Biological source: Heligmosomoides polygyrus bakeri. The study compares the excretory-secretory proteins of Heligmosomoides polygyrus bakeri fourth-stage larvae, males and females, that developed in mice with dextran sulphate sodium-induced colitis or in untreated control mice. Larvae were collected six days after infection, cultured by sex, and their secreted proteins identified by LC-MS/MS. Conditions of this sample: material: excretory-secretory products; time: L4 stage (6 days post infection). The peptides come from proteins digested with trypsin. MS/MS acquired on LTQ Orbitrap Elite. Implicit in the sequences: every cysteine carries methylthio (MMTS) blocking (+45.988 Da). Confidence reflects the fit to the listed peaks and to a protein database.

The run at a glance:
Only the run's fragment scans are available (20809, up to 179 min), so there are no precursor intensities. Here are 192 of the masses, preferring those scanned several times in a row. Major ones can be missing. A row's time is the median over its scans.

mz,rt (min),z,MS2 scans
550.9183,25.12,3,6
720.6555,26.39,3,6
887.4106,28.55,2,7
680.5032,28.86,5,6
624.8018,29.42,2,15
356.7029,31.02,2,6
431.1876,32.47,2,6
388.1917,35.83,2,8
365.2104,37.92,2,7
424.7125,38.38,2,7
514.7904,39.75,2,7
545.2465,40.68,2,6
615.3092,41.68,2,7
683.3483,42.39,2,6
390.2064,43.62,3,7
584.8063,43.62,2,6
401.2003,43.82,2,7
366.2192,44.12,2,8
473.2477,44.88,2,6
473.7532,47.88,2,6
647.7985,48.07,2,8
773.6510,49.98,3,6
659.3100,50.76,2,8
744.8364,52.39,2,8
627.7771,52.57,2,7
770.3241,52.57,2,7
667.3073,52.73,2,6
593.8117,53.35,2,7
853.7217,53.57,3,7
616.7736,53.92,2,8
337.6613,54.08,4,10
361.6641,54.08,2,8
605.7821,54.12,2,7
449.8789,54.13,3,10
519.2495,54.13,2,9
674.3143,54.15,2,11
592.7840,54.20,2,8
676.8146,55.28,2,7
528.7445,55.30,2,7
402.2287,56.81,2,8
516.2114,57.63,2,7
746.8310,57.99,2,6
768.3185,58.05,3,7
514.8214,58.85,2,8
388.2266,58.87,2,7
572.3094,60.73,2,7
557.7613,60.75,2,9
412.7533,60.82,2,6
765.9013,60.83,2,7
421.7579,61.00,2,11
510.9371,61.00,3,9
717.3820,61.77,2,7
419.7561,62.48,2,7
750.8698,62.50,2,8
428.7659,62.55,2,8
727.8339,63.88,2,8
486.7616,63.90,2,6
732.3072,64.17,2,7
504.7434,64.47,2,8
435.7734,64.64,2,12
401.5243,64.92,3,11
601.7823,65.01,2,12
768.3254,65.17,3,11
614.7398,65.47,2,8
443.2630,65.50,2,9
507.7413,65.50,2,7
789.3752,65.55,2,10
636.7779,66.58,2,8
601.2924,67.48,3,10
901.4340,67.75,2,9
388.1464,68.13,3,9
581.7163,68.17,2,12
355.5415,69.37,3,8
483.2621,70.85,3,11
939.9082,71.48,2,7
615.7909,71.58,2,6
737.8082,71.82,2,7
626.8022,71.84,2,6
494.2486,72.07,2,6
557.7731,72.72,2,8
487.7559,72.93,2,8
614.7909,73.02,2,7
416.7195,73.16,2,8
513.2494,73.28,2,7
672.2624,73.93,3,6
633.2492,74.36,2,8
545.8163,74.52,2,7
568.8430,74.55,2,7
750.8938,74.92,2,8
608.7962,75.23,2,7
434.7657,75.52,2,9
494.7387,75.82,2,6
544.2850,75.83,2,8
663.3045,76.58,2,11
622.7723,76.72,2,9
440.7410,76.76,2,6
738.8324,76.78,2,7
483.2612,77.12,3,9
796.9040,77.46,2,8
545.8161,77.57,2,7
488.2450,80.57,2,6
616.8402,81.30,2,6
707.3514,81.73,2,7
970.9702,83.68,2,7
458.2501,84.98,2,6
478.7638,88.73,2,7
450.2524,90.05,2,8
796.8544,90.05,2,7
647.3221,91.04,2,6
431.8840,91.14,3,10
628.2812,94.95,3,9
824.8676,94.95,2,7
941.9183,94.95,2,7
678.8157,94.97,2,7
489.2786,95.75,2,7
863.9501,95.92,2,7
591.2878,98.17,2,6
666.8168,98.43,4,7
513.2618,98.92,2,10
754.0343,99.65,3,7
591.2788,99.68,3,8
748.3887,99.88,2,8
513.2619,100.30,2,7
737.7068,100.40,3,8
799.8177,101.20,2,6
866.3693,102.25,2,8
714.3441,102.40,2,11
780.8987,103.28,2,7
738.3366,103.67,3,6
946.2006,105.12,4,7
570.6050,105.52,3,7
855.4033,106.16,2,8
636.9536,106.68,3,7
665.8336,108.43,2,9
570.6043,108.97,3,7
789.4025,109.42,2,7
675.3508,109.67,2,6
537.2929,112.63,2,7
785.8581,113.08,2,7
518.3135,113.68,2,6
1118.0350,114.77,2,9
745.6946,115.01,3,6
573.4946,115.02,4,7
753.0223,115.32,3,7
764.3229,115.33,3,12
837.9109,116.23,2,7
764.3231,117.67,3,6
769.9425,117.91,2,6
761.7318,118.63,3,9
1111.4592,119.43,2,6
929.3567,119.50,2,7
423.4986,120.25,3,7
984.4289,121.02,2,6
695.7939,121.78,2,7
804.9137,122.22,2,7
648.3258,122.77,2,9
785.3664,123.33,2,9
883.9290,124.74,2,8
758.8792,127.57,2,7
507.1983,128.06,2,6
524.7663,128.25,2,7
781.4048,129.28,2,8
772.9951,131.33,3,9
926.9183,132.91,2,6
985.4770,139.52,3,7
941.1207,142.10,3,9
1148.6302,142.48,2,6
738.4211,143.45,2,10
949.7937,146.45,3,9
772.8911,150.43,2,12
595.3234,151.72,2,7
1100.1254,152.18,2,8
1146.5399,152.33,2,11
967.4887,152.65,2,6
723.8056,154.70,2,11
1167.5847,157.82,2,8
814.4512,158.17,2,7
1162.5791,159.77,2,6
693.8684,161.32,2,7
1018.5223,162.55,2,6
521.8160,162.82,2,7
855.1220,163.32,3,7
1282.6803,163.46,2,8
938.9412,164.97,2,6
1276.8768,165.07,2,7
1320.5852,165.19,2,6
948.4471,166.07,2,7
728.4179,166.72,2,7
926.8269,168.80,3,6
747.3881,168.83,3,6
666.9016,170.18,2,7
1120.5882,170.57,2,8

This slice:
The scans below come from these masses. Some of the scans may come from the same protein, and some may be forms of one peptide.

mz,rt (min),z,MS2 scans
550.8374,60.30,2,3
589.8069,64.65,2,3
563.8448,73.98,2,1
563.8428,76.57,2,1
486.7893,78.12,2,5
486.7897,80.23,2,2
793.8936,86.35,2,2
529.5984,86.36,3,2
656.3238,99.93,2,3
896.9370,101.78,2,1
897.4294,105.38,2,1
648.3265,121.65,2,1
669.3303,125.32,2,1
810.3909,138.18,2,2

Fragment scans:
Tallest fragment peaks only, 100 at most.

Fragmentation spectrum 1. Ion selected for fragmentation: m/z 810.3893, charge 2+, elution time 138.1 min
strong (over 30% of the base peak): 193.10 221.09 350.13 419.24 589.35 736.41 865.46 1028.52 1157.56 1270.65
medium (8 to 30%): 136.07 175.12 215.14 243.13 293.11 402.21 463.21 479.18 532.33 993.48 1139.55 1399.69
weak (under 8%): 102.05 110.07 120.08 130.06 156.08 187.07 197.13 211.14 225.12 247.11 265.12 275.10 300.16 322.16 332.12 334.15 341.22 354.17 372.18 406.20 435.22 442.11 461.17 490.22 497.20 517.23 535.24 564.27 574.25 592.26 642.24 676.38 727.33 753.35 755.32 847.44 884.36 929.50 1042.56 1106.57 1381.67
Fragment ions: y1 = 175.12 | y3 = 419.24 | y4 = 532.33 | y5 = 589.35 | y6 = 736.41 | y7 = 865.46 | y8 = 1028.52 | y9 = 1157.56 | y10 = 1270.65 | y11 = 1399.69 | b2 = 221.09 | b3 = 350.13 | b4 = 463.21 | b5 = 592.26 | b6 = 755.32 | b7 = 884.36 | y3-NH3 = 402.21 | y7-H2O = 847.44 | y9-H2O = 1139.55 | y11-H2O = 1381.67 | b3-H2O = 332.12 | b5-H2O = 574.25 | a2 = 193.10 | a4 = 435.22 | a5 = 564.27 | a6 = 727.33 | internal-LP = 211.14 | internal-EI-CO = 215.14 | internal-EI-H2O = 225.12 | internal-EI = 243.13 | internal-YE-CO = 265.12 | internal-YE-H2O = 275.10 | internal-YE = 293.11 | internal-EIE-H2O = 354.17 | internal-EIE = 372.18 | internal-YEI = 406.20 | internal-YEIE = 535.24 | imm(E) = 102.05 | imm(F) = 120.08 | imm(Y) = 136.07
Putative IDs:
1. GYEIEYEFGLPFR	0.99
From: Carboxylic ester hydrolase (ACE-3, F6LW95)

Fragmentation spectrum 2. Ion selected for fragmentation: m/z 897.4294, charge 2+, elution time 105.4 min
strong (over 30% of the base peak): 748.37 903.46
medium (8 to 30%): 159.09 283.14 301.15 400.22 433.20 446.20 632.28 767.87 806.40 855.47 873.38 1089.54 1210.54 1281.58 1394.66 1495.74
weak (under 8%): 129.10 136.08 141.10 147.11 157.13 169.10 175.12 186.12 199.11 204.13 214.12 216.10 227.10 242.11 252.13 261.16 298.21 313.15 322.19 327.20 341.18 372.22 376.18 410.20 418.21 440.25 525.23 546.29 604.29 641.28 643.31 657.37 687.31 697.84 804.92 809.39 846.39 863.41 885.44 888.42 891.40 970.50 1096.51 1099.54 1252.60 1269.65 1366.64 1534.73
Fragment ions: y1 = 147.11 | y2 = 204.13 | y3 = 261.16 | y4 = 376.18 | y5 = 433.20 | y6 = 546.29 | y8 = 806.40 | y9 = 903.46 | y10 = 1089.54 | y11 = 1252.60 | y12 = 1366.64 | y14 = 1534.73 | y14++ = 767.87 | b8 = 891.40 | y1-H2O = 129.10 | y15-H2O++ = 809.39 | b3-H2O = 242.11 | b5-H2O = 410.20 | b6-NH3 = 525.23 | b7-H2O = 687.31 | b8-H2O = 873.38 | a8 = 863.41 | prec-H2O++ = 888.42 | internal-PA-CO = 141.10 | internal-PA = 169.10 | internal-TP = 199.11 | internal-PAN = 283.14 | internal-PANY = 446.20 | internal-PANYW = 632.28 | internal-PPYIGN[Deamidated] = 643.31 | imm(Y) = 136.08
Putative IDs:
1. TGTPANYWPPYIGN[Deamidated]GGK	0.99
From: Carboxylic ester hydrolase (ACE-3, F6LW95)

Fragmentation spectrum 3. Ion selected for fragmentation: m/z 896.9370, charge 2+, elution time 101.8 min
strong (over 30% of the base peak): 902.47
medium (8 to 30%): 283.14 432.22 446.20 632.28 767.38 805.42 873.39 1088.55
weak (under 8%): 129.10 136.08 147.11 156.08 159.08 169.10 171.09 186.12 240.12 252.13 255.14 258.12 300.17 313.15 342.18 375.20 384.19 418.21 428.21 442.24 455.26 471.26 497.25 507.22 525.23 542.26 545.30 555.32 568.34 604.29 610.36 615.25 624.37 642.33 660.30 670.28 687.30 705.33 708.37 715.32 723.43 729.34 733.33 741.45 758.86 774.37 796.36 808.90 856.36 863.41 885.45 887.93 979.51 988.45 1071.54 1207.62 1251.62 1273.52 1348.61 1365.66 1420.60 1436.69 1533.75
Against scan 2, this peptide measures about 0.98 Da lighter. Shifted by that mass: that scan's y4 to 375.20, y5 to 432.22, y6 to 545.30, y8 to 805.42, y9 to 902.47.
Fragment ions: y4 = 375.20 | y5 = 432.22 | y6 = 545.30 | y7 = 708.37 | y8 = 805.42 | y9 = 902.47 | y10 = 1088.55 | y11 = 1251.62 | y12 = 1365.66 | y13 = 1436.69 | y14 = 1533.75 | y14++ = 767.38 | b5 = 428.21 | b6 = 542.26 | b9 = 988.45 | y2-H2O = 186.12 | y9-NH3 = 885.45 | y10-NH3 = 1071.54 | y14-NH3++ = 758.86 | y15-H2O++ = 808.90 | b6-NH3 = 525.23 | b7-H2O = 687.30 | b8-H2O = 873.39 | prec-H2O++ = 887.93 | internal-PA = 169.10 | internal-PAN = 283.14 | internal-IGNG = 342.18 | internal-TPAN = 384.19 | internal-PANY = 446.20 | internal-PPYI = 471.26 | internal-PANYW = 632.28 | internal-PANYWP = 729.34 | imm(Y) = 136.08
Putative IDs:
1. TGTPANYWPPYIGNGGK	0.99
From: Carboxylic ester hydrolase (ACE-3, F6LW95)

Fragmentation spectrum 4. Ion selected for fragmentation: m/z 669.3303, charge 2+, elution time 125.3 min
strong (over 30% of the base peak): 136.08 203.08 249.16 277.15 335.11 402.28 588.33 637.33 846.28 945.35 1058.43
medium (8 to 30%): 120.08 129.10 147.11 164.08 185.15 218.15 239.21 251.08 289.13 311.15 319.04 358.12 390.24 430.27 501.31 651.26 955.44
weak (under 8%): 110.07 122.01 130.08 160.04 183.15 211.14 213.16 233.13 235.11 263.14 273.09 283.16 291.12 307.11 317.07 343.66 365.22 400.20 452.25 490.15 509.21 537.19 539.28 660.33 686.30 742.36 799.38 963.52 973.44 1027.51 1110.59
Fragment ions: y1 = 147.11 | y2 = 218.15 | y3 = 365.22 | y4 = 452.25 | y5 = 539.28 | y9 = 1027.51 | b1 = 164.08 | b2 = 311.15 | b5 = 686.30 | b5++ = 343.66 | b6 = 799.38 | b6++ = 400.20 | b8 = 973.44 | y1-H2O = 129.10 | y9-CH4SO = 963.52 | y10-CH4SO = 1110.59 | b4-CH4SO = 509.21 | b8-H2O = 955.44 | a2 = 283.16 | prec-CH4SO++ = 637.33 | prec-H2O++ = 660.33 | imm(H) = 110.07 | imm(F) = 120.08
Putative IDs:
1. [Delta:H(2)C(2)]-HFM[Oxidation]DLISSFAK	0.85
From: Carboxylic ester hydrolase (ACE-3, F6LW95)

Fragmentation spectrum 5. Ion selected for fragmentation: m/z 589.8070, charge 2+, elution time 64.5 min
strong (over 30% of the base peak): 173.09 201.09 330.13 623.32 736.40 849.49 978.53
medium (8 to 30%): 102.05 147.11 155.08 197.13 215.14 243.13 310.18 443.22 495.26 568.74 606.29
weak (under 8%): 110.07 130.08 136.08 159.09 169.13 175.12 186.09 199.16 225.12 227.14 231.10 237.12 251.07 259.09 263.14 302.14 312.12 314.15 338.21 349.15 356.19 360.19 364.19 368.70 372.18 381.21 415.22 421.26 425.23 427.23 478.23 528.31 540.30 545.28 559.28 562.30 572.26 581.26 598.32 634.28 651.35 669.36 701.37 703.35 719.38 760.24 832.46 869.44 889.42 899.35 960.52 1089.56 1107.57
Fragment ions: y1 = 147.11 | y2 = 310.18 | y3 = 381.21 | y4 = 495.26 | y5 = 623.32 | y6 = 736.40 | y6++ = 368.70 | y7 = 849.49 | y8 = 978.53 | y9 = 1107.57 | b2 = 201.09 | b3 = 330.13 | b4 = 443.22 | b8 = 869.44 | y3-NH3 = 364.19 | y4-NH3 = 478.23 | y5-NH3 = 606.29 | y6-NH3 = 719.38 | y6-NH3++ = 360.19 | y7-NH3 = 832.46 | y8-H2O = 960.52 | y9-H2O = 1089.56 | y9-H2O++ = 545.28 | b3-H2O = 312.12 | a2 = 173.09 | a3 = 302.14 | a4 = 415.22 | internal-NA = 186.09 | internal-EE-CO = 231.10 | internal-EE = 259.09 | internal-NAY = 349.15 | internal-LQN = 356.19 | internal-EEI = 372.18 | internal-LQNA = 427.23 | imm(E) = 102.05 | imm(Y) = 136.08
Putative IDs:
1. AEEILQNAYK	0.99
From: Carboxylic ester hydrolase (ACE-3, F6LW95)

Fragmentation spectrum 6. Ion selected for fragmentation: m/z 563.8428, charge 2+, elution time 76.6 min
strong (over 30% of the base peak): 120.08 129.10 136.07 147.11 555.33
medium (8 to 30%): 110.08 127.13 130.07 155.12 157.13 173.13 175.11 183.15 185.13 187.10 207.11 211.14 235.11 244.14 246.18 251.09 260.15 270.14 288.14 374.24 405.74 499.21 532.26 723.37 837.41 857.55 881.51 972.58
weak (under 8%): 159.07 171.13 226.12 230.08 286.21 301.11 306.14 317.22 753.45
Fragment ions: y2 = 246.18 | y3 = 317.22 | y4 = 374.24 | y9 = 857.55 | y10 = 972.58 | b1 = 155.12 | b7 = 753.45 | b8++ = 405.74 | b9 = 881.51 | prec-NH3++ = 555.33
Putative IDs:
1. [Delta:H(2)C(2)]-KDASVIIGAVK	0.90
From: Carboxylic ester hydrolase (ACE-3, F6LW95)

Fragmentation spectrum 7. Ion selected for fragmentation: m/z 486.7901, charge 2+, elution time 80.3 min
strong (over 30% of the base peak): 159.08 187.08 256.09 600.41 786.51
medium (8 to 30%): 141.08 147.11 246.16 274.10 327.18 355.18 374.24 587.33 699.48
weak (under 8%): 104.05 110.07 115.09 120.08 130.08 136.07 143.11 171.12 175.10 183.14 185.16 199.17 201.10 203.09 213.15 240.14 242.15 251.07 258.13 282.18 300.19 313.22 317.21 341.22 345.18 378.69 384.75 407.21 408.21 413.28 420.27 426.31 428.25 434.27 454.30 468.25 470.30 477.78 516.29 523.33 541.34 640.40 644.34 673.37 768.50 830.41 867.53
Fragment ions: y1 = 147.11 | y4 = 374.24 | y6 = 600.41 | y7 = 699.48 | y8 = 786.51 | b3 = 274.10 | y3-NH3 = 300.19 | y8-H2O = 768.50 | y8-H2O++ = 384.75 | y9-H2O++ = 420.27 | b3-H2O = 256.09 | b5-H2O = 468.25 | prec-H2O++ = 477.78 | internal-IGA = 242.15 | internal-IGAV = 341.22 | internal-SVII = 413.28
Putative IDs:
1. DASVIIGAVK	0.85
From: Carboxylic ester hydrolase (ACE-3, F6LW95)

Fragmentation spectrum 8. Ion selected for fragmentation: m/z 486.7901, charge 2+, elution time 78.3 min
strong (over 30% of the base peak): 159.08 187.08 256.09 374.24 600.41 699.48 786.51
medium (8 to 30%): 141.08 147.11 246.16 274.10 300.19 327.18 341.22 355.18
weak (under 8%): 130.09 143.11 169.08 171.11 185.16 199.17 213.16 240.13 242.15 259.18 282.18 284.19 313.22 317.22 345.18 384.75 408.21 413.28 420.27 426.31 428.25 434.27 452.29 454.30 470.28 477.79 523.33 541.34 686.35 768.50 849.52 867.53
The same precursor as scan 7, but 2 min earlier. Recurring here: that scan's b3, y1, y4, y6, y7 and y8.
Fragment ions: y1 = 147.11 | y3 = 317.22 | y4 = 374.24 | y6 = 600.41 | y7 = 699.48 | y8 = 786.51 | b3 = 274.10 | y1-NH3 = 130.09 | y3-NH3 = 300.19 | y8-H2O = 768.50 | y8-H2O++ = 384.75 | y9-H2O++ = 420.27 | b3-H2O = 256.09 | prec-H2O++ = 477.79 | internal-IG = 171.11 | internal-IGA = 242.15 | internal-IGAV = 341.22 | internal-SVII = 413.28
Putative IDs:
1. DASVIIGAVK	0.95
From: Carboxylic ester hydrolase (ACE-3, F6LW95)

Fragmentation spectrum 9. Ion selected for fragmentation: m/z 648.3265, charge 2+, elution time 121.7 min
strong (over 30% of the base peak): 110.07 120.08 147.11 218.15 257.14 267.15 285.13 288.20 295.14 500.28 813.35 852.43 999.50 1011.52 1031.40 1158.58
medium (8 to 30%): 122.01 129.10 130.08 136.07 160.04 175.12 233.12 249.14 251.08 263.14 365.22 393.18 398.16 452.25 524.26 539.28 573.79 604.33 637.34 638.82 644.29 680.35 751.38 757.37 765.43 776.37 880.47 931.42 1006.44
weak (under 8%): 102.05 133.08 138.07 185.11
Relative to scan 4, the neutral mass is about 42.01 Da lighter. The peaks in common include that scan's y1, y2, y3, y4 and y5. Shifted by that mass: that scan's b5 to 644.29, b6 to 757.37, b8 to 931.42.
Fragment ions: y1 = 147.11 | y2 = 218.15 | y3 = 365.22 | y4 = 452.25 | y5 = 539.28 | y8 = 880.47 | y9 = 1011.52 | y10 = 1158.58 | b2 = 285.13 | b5 = 644.29 | b6 = 757.37 | b8 = 931.42 | b3-H2O = 398.16 | a2 = 257.14 | imm(H) = 110.07 | imm(F) = 120.08
Putative IDs:
1. HFMDLISSFAK	0.99
From: Carboxylic ester hydrolase (ACE-3, F6LW95)

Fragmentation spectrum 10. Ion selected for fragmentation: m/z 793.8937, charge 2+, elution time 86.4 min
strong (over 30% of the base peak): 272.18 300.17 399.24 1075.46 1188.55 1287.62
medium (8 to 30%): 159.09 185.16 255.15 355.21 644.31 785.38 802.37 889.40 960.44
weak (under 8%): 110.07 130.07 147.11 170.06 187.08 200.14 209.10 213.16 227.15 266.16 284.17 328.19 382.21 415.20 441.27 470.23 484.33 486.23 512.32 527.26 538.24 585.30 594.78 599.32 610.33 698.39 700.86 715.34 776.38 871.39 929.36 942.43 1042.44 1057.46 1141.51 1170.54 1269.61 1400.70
Fragment ions: y1 = 147.11 | y2 = 284.17 | y3 = 355.21 | y4 = 470.23 | y5 = 527.26 | y7 = 715.34 | y8 = 802.37 | y9 = 889.40 | y10 = 960.44 | y11 = 1075.46 | y11++ = 538.24 | y12 = 1188.55 | y12++ = 594.78 | y13 = 1287.62 | y13++ = 644.31 | y14 = 1400.70 | y14++ = 700.86 | b2 = 300.17 | b3 = 399.24 | b4 = 512.32 | b6 = 698.39 | y2-H2O = 266.16 | y9-H2O = 871.39 | y10-H2O = 942.43 | y11-H2O = 1057.46 | y12-H2O = 1170.54 | y13-H2O = 1269.61 | a2 = 272.18 | a4 = 484.33 | prec-NH3++ = 785.38 | internal-LV-CO = 185.16 | internal-AH = 209.10 | internal-LV = 213.16 | internal-VID = 328.19 | internal-LVID = 441.27 | imm(H) = 110.07 | imm(W) = 159.09
Putative IDs:
1. WLVIDASSSTGDAHK	0.99
From: Carboxylic ester hydrolase (ACE-3, F6LW95)

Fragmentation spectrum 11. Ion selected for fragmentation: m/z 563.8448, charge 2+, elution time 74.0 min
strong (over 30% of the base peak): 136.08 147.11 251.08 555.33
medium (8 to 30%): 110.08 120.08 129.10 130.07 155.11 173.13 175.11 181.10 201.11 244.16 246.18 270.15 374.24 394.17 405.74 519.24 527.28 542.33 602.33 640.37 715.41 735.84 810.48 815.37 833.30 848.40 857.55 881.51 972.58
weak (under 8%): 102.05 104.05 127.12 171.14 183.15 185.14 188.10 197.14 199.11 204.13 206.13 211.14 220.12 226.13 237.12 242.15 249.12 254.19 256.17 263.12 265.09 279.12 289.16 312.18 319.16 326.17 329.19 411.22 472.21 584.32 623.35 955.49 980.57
Same precursor as scan 6, but 3 min earlier. Shared peaks include scan 6's b8++, b9, y2, y4, y9 and y10.
Fragment ions: y2 = 246.18 | y4 = 374.24 | y9 = 857.55 | y10 = 972.58 | b2 = 270.15 | b5 = 527.28 | b6 = 640.37 | b8 = 810.48 | b8++ = 405.74 | b9 = 881.51 | b10 = 980.57 | b6-NH3 = 623.35 | a1 = 127.12 | a2 = 242.15 | prec-NH3++ = 555.33
Putative IDs:
1. [Delta:H(2)C(2)]-KDASVIIGAVK	0.90
From: Carboxylic ester hydrolase (ACE-3, F6LW95)

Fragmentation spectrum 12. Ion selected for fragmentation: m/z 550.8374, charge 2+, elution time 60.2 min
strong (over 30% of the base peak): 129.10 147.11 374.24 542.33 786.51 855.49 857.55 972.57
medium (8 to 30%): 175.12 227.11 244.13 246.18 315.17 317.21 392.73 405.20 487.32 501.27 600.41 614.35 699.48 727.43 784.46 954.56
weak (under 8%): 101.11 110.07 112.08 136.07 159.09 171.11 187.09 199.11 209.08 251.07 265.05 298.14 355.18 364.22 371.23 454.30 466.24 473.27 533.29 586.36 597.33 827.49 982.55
Relative to scan 6, this peptide measures about 26.01 Da lighter. Recurring here: that scan's y2, y3, y4, y9 and y10. Moved by the same mass, divided by the ion's charge: that scan's b7 to 727.43, b8++ to 392.73, b9 to 855.49.
Fragment ions: y1 = 147.11 | y2 = 246.18 | y3 = 317.21 | y4 = 374.24 | y5 = 487.32 | y6 = 600.41 | y7 = 699.48 | y8 = 786.51 | y9 = 857.55 | y10 = 972.57 | b2 = 244.13 | b3 = 315.17 | b5 = 501.27 | b6 = 614.35 | b7 = 727.43 | b7++ = 364.22 | b8 = 784.46 | b8++ = 392.73 | b9 = 855.49 | b10 = 954.56 | y1-H2O = 129.10 | b3-NH3 = 298.14 | b6-NH3 = 597.33 | a1 = 101.11 | a5 = 473.27 | a6 = 586.36 | a9 = 827.49 | prec-NH3++ = 542.33 | internal-ASVI = 371.23
Putative IDs:
1. KDASVIIGAVK	0.99
From: Carboxylic ester hydrolase (ACE-3, F6LW95)

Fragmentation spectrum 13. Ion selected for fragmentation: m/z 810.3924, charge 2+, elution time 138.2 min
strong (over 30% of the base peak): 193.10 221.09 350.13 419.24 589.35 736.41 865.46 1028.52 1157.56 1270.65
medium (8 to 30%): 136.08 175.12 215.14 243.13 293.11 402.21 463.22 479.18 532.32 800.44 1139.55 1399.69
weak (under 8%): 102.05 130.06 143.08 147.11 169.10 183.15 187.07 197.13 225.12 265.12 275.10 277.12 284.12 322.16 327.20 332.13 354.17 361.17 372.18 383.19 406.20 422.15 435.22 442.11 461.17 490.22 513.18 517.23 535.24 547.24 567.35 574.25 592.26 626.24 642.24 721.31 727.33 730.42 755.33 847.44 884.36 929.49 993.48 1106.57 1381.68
The same precursor as scan 1 and at about the same time. The peaks in common include scan 1's y4, y5, y6, y7, y8, y9, y10 and y11.
Fragment ions: y1 = 175.12 | y3 = 419.24 | y4 = 532.32 | y5 = 589.35 | y6 = 736.41 | y7 = 865.46 | y8 = 1028.52 | y9 = 1157.56 | y10 = 1270.65 | y11 = 1399.69 | b2 = 221.09 | b3 = 350.13 | b4 = 463.22 | b5 = 592.26 | b6 = 755.33 | b7 = 884.36 | y3-NH3 = 402.21 | y7-H2O = 847.44 | y9-H2O = 1139.55 | y11-H2O = 1381.68 | b3-H2O = 332.13 | b5-H2O = 574.25 | a2 = 193.10 | a6 = 727.33 | internal-EI-CO = 215.14 | internal-EI-H2O = 225.12 | internal-EI = 243.13 | internal-YE-CO = 265.12 | internal-YE-H2O = 275.10 | internal-EF = 277.12 | internal-YE = 293.11 | internal-EIE-H2O = 354.17 | internal-EIE = 372.18 | internal-YEI = 406.20 | internal-YEIE = 535.24 | imm(Y) = 136.08
Putative IDs:
1. GYEIEYEFGLPFR	0.99
From: Carboxylic ester hydrolase (ACE-3, F6LW95)

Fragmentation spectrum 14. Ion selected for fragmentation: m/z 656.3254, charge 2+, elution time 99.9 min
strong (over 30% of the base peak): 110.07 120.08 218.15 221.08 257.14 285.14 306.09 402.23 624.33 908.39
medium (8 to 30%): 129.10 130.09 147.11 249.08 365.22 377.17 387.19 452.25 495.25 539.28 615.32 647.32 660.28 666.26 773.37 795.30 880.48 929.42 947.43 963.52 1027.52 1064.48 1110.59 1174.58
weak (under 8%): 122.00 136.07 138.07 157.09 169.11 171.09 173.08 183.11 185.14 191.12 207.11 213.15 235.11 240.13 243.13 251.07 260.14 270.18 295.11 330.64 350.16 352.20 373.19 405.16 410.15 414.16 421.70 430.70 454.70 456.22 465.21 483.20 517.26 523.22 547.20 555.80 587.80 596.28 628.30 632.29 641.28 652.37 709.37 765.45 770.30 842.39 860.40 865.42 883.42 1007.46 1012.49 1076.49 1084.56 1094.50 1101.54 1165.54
Against scan 9, the neutral mass is about 16.00 Da heavier. Shared peaks include scan 9's b2, y1, y2, y3, y4, y5 and y8. Moved by the same mass: that scan's b5 to 660.28, b6 to 773.37, b8 to 947.43, y9 to 1027.52, y10 to 1174.58.
Fragment ions: y1 = 147.11 | y2 = 218.15 | y3 = 365.22 | y4 = 452.25 | y5 = 539.28 | y6 = 652.37 | y7 = 765.45 | y8 = 880.48 | y9 = 1027.52 | y10 = 1174.58 | y10++ = 587.80 | b2 = 285.14 | b4 = 547.20 | b5 = 660.28 | b5++ = 330.64 | b6 = 773.37 | b6++ = 387.19 | b7 = 860.40 | b7++ = 430.70 | b8 = 947.43 | b9 = 1094.50 | b10 = 1165.54 | y1-NH3 = 130.09 | y9-CH4SO = 963.52 | y10-CH4SO = 1110.59 | y10-CH4SO++ = 555.80 | b3-H2O = 414.16 | b4-CH4SO = 483.20 | b5-CH4SO = 596.28 | b6-CH4SO = 709.37 | b7-H2O = 842.39 | b7-H2O++ = 421.70 | b8-H2O = 929.42 | b8-H2O++ = 465.21 | b9-H2O = 1076.49 | b10-CH4SO = 1101.54 | a2 = 257.14 | a5 = 632.29 | prec-CH4SO++ = 624.33 | prec-H2O++ = 647.32 | internal-SF-CO = 207.11 | internal-SF = 235.11 | internal-FM[Oxidation] = 295.11 | internal-FM[Oxidation]DL = 523.22 | imm(H) = 110.07 | imm(F) = 120.08
Putative IDs:
1. HFM[Oxidation]DLISSFAK	0.99
From: Carboxylic ester hydrolase (ACE-3, F6LW95)

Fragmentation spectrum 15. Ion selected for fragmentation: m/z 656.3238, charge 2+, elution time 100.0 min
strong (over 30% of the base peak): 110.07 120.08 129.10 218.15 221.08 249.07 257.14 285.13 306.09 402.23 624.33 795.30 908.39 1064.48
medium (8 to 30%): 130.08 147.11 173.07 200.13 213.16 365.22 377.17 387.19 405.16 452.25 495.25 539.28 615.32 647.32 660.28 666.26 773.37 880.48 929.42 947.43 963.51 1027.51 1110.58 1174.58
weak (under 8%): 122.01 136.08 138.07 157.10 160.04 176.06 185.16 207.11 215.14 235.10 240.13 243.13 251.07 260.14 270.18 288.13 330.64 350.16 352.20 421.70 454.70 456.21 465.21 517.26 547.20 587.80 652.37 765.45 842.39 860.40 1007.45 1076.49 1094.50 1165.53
Same precursor as scan 14 and at about the same time. Shared peaks include scan 14's y4, y5, y6, y7, y8, y9, y10 and y10++.
Fragment ions: y1 = 147.11 | y2 = 218.15 | y3 = 365.22 | y4 = 452.25 | y5 = 539.28 | y6 = 652.37 | y7 = 765.45 | y8 = 880.48 | y9 = 1027.51 | y10 = 1174.58 | y10++ = 587.80 | b2 = 285.13 | b4 = 547.20 | b5 = 660.28 | b5++ = 330.64 | b6 = 773.37 | b6++ = 387.19 | b7 = 860.40 | b8 = 947.43 | b9 = 1094.50 | b10 = 1165.53 | y1-H2O = 129.10 | y1-NH3 = 130.08 | y9-CH4SO = 963.51 | y10-CH4SO = 1110.58 | b7-H2O = 842.39 | b7-H2O++ = 421.70 | b8-H2O = 929.42 | b8-H2O++ = 465.21 | b9-H2O = 1076.49 | a2 = 257.14 | prec-CH4SO++ = 624.33 | prec-H2O++ = 647.32 | imm(H) = 110.07 | imm(F) = 120.08
Putative IDs:
1. HFM[Oxidation]DLISSFAK	0.99
From: Carboxylic ester hydrolase (ACE-3, F6LW95)

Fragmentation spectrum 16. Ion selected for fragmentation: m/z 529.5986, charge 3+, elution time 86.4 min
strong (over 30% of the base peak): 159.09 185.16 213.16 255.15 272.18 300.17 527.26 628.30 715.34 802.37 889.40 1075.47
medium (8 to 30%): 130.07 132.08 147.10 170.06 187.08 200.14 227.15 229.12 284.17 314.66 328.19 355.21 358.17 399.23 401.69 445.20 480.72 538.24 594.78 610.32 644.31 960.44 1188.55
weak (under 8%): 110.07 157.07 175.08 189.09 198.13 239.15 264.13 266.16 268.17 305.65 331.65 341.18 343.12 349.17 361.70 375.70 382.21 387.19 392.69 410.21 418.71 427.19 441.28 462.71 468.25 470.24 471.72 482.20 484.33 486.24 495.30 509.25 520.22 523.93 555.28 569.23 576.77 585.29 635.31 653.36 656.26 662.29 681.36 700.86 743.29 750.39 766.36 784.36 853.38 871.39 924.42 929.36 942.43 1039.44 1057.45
The same neutral mass as scan 10, at another charge and at about the same time. The peaks in common include that scan's y9, y10, y11, y11++, y12, y12++, y13++ and y14++.
Fragment ions: y2 = 284.17 | y3 = 355.21 | y4 = 470.24 | y5++ = 264.13 | y6 = 628.30 | y6++ = 314.66 | y7 = 715.34 | y7++ = 358.17 | y8 = 802.37 | y8++ = 401.69 | y9 = 889.40 | y9++ = 445.20 | y10 = 960.44 | y10++ = 480.72 | y11 = 1075.47 | y11++ = 538.24 | y12 = 1188.55 | y12++ = 594.78 | y13++ = 644.31 | y14++ = 700.86 | b2 = 300.17 | y2-H2O = 266.16 | y5-H2O = 509.25 | y6-H2O++ = 305.65 | y7-H2O++ = 349.17 | y8-H2O = 784.36 | y9-H2O = 871.39 | y10-H2O = 942.43 | y10-H2O++ = 471.72 | y11-H2O = 1057.45 | y13-H2O++ = 635.31 | a2 = 272.18 | prec-NH3+++ = 523.93 | internal-LV-CO = 185.16 | internal-ST = 189.09 | internal-LV = 213.16 | internal-ID = 229.12 | internal-VID = 328.19 | internal-IDAS = 387.19 | imm(H) = 110.07 | imm(W) = 159.09
Putative IDs:
1. WLVIDASSSTGDAHK	0.99
From: Carboxylic ester hydrolase (ACE-3, F6LW95)

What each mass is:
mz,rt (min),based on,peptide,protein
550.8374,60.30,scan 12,KDASVIIGAVK,ACE-3
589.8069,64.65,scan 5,AEEILQNAYK,ACE-3
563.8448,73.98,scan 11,[Delta:H(2)C(2)]-KDASVIIGAVK,ACE-3
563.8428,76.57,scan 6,[Delta:H(2)C(2)]-KDASVIIGAVK,ACE-3
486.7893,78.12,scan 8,DASVIIGAVK,ACE-3
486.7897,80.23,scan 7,DASVIIGAVK,ACE-3
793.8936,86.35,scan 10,WLVIDASSSTGDAHK,ACE-3
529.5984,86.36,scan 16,WLVIDASSSTGDAHK,ACE-3
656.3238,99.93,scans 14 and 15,HFM[Oxidation]DLISSFAK,ACE-3
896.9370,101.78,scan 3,TGTPANYWPPYIGNGGK,ACE-3
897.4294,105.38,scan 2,TGTPANYWPPYIGN[Deamidated]GGK,ACE-3
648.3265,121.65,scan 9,HFMDLISSFAK,ACE-3
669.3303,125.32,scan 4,[Delta:H(2)C(2)]-HFM[Oxidation]DLISSFAK,ACE-3
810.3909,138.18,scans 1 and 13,GYEIEYEFGLPFR,ACE-3

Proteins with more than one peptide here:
- Scans 1, 2, 3, 4, 5, 6, 7, 8, 9, 10, 11, 12, 13, 14, 15 and 16: 7 peptides of Carboxylic ester hydrolase (ACE-3, F6LW95). These scans cover residues 337-347, 402-411, 478-490 and 509-551 of its 580 residues.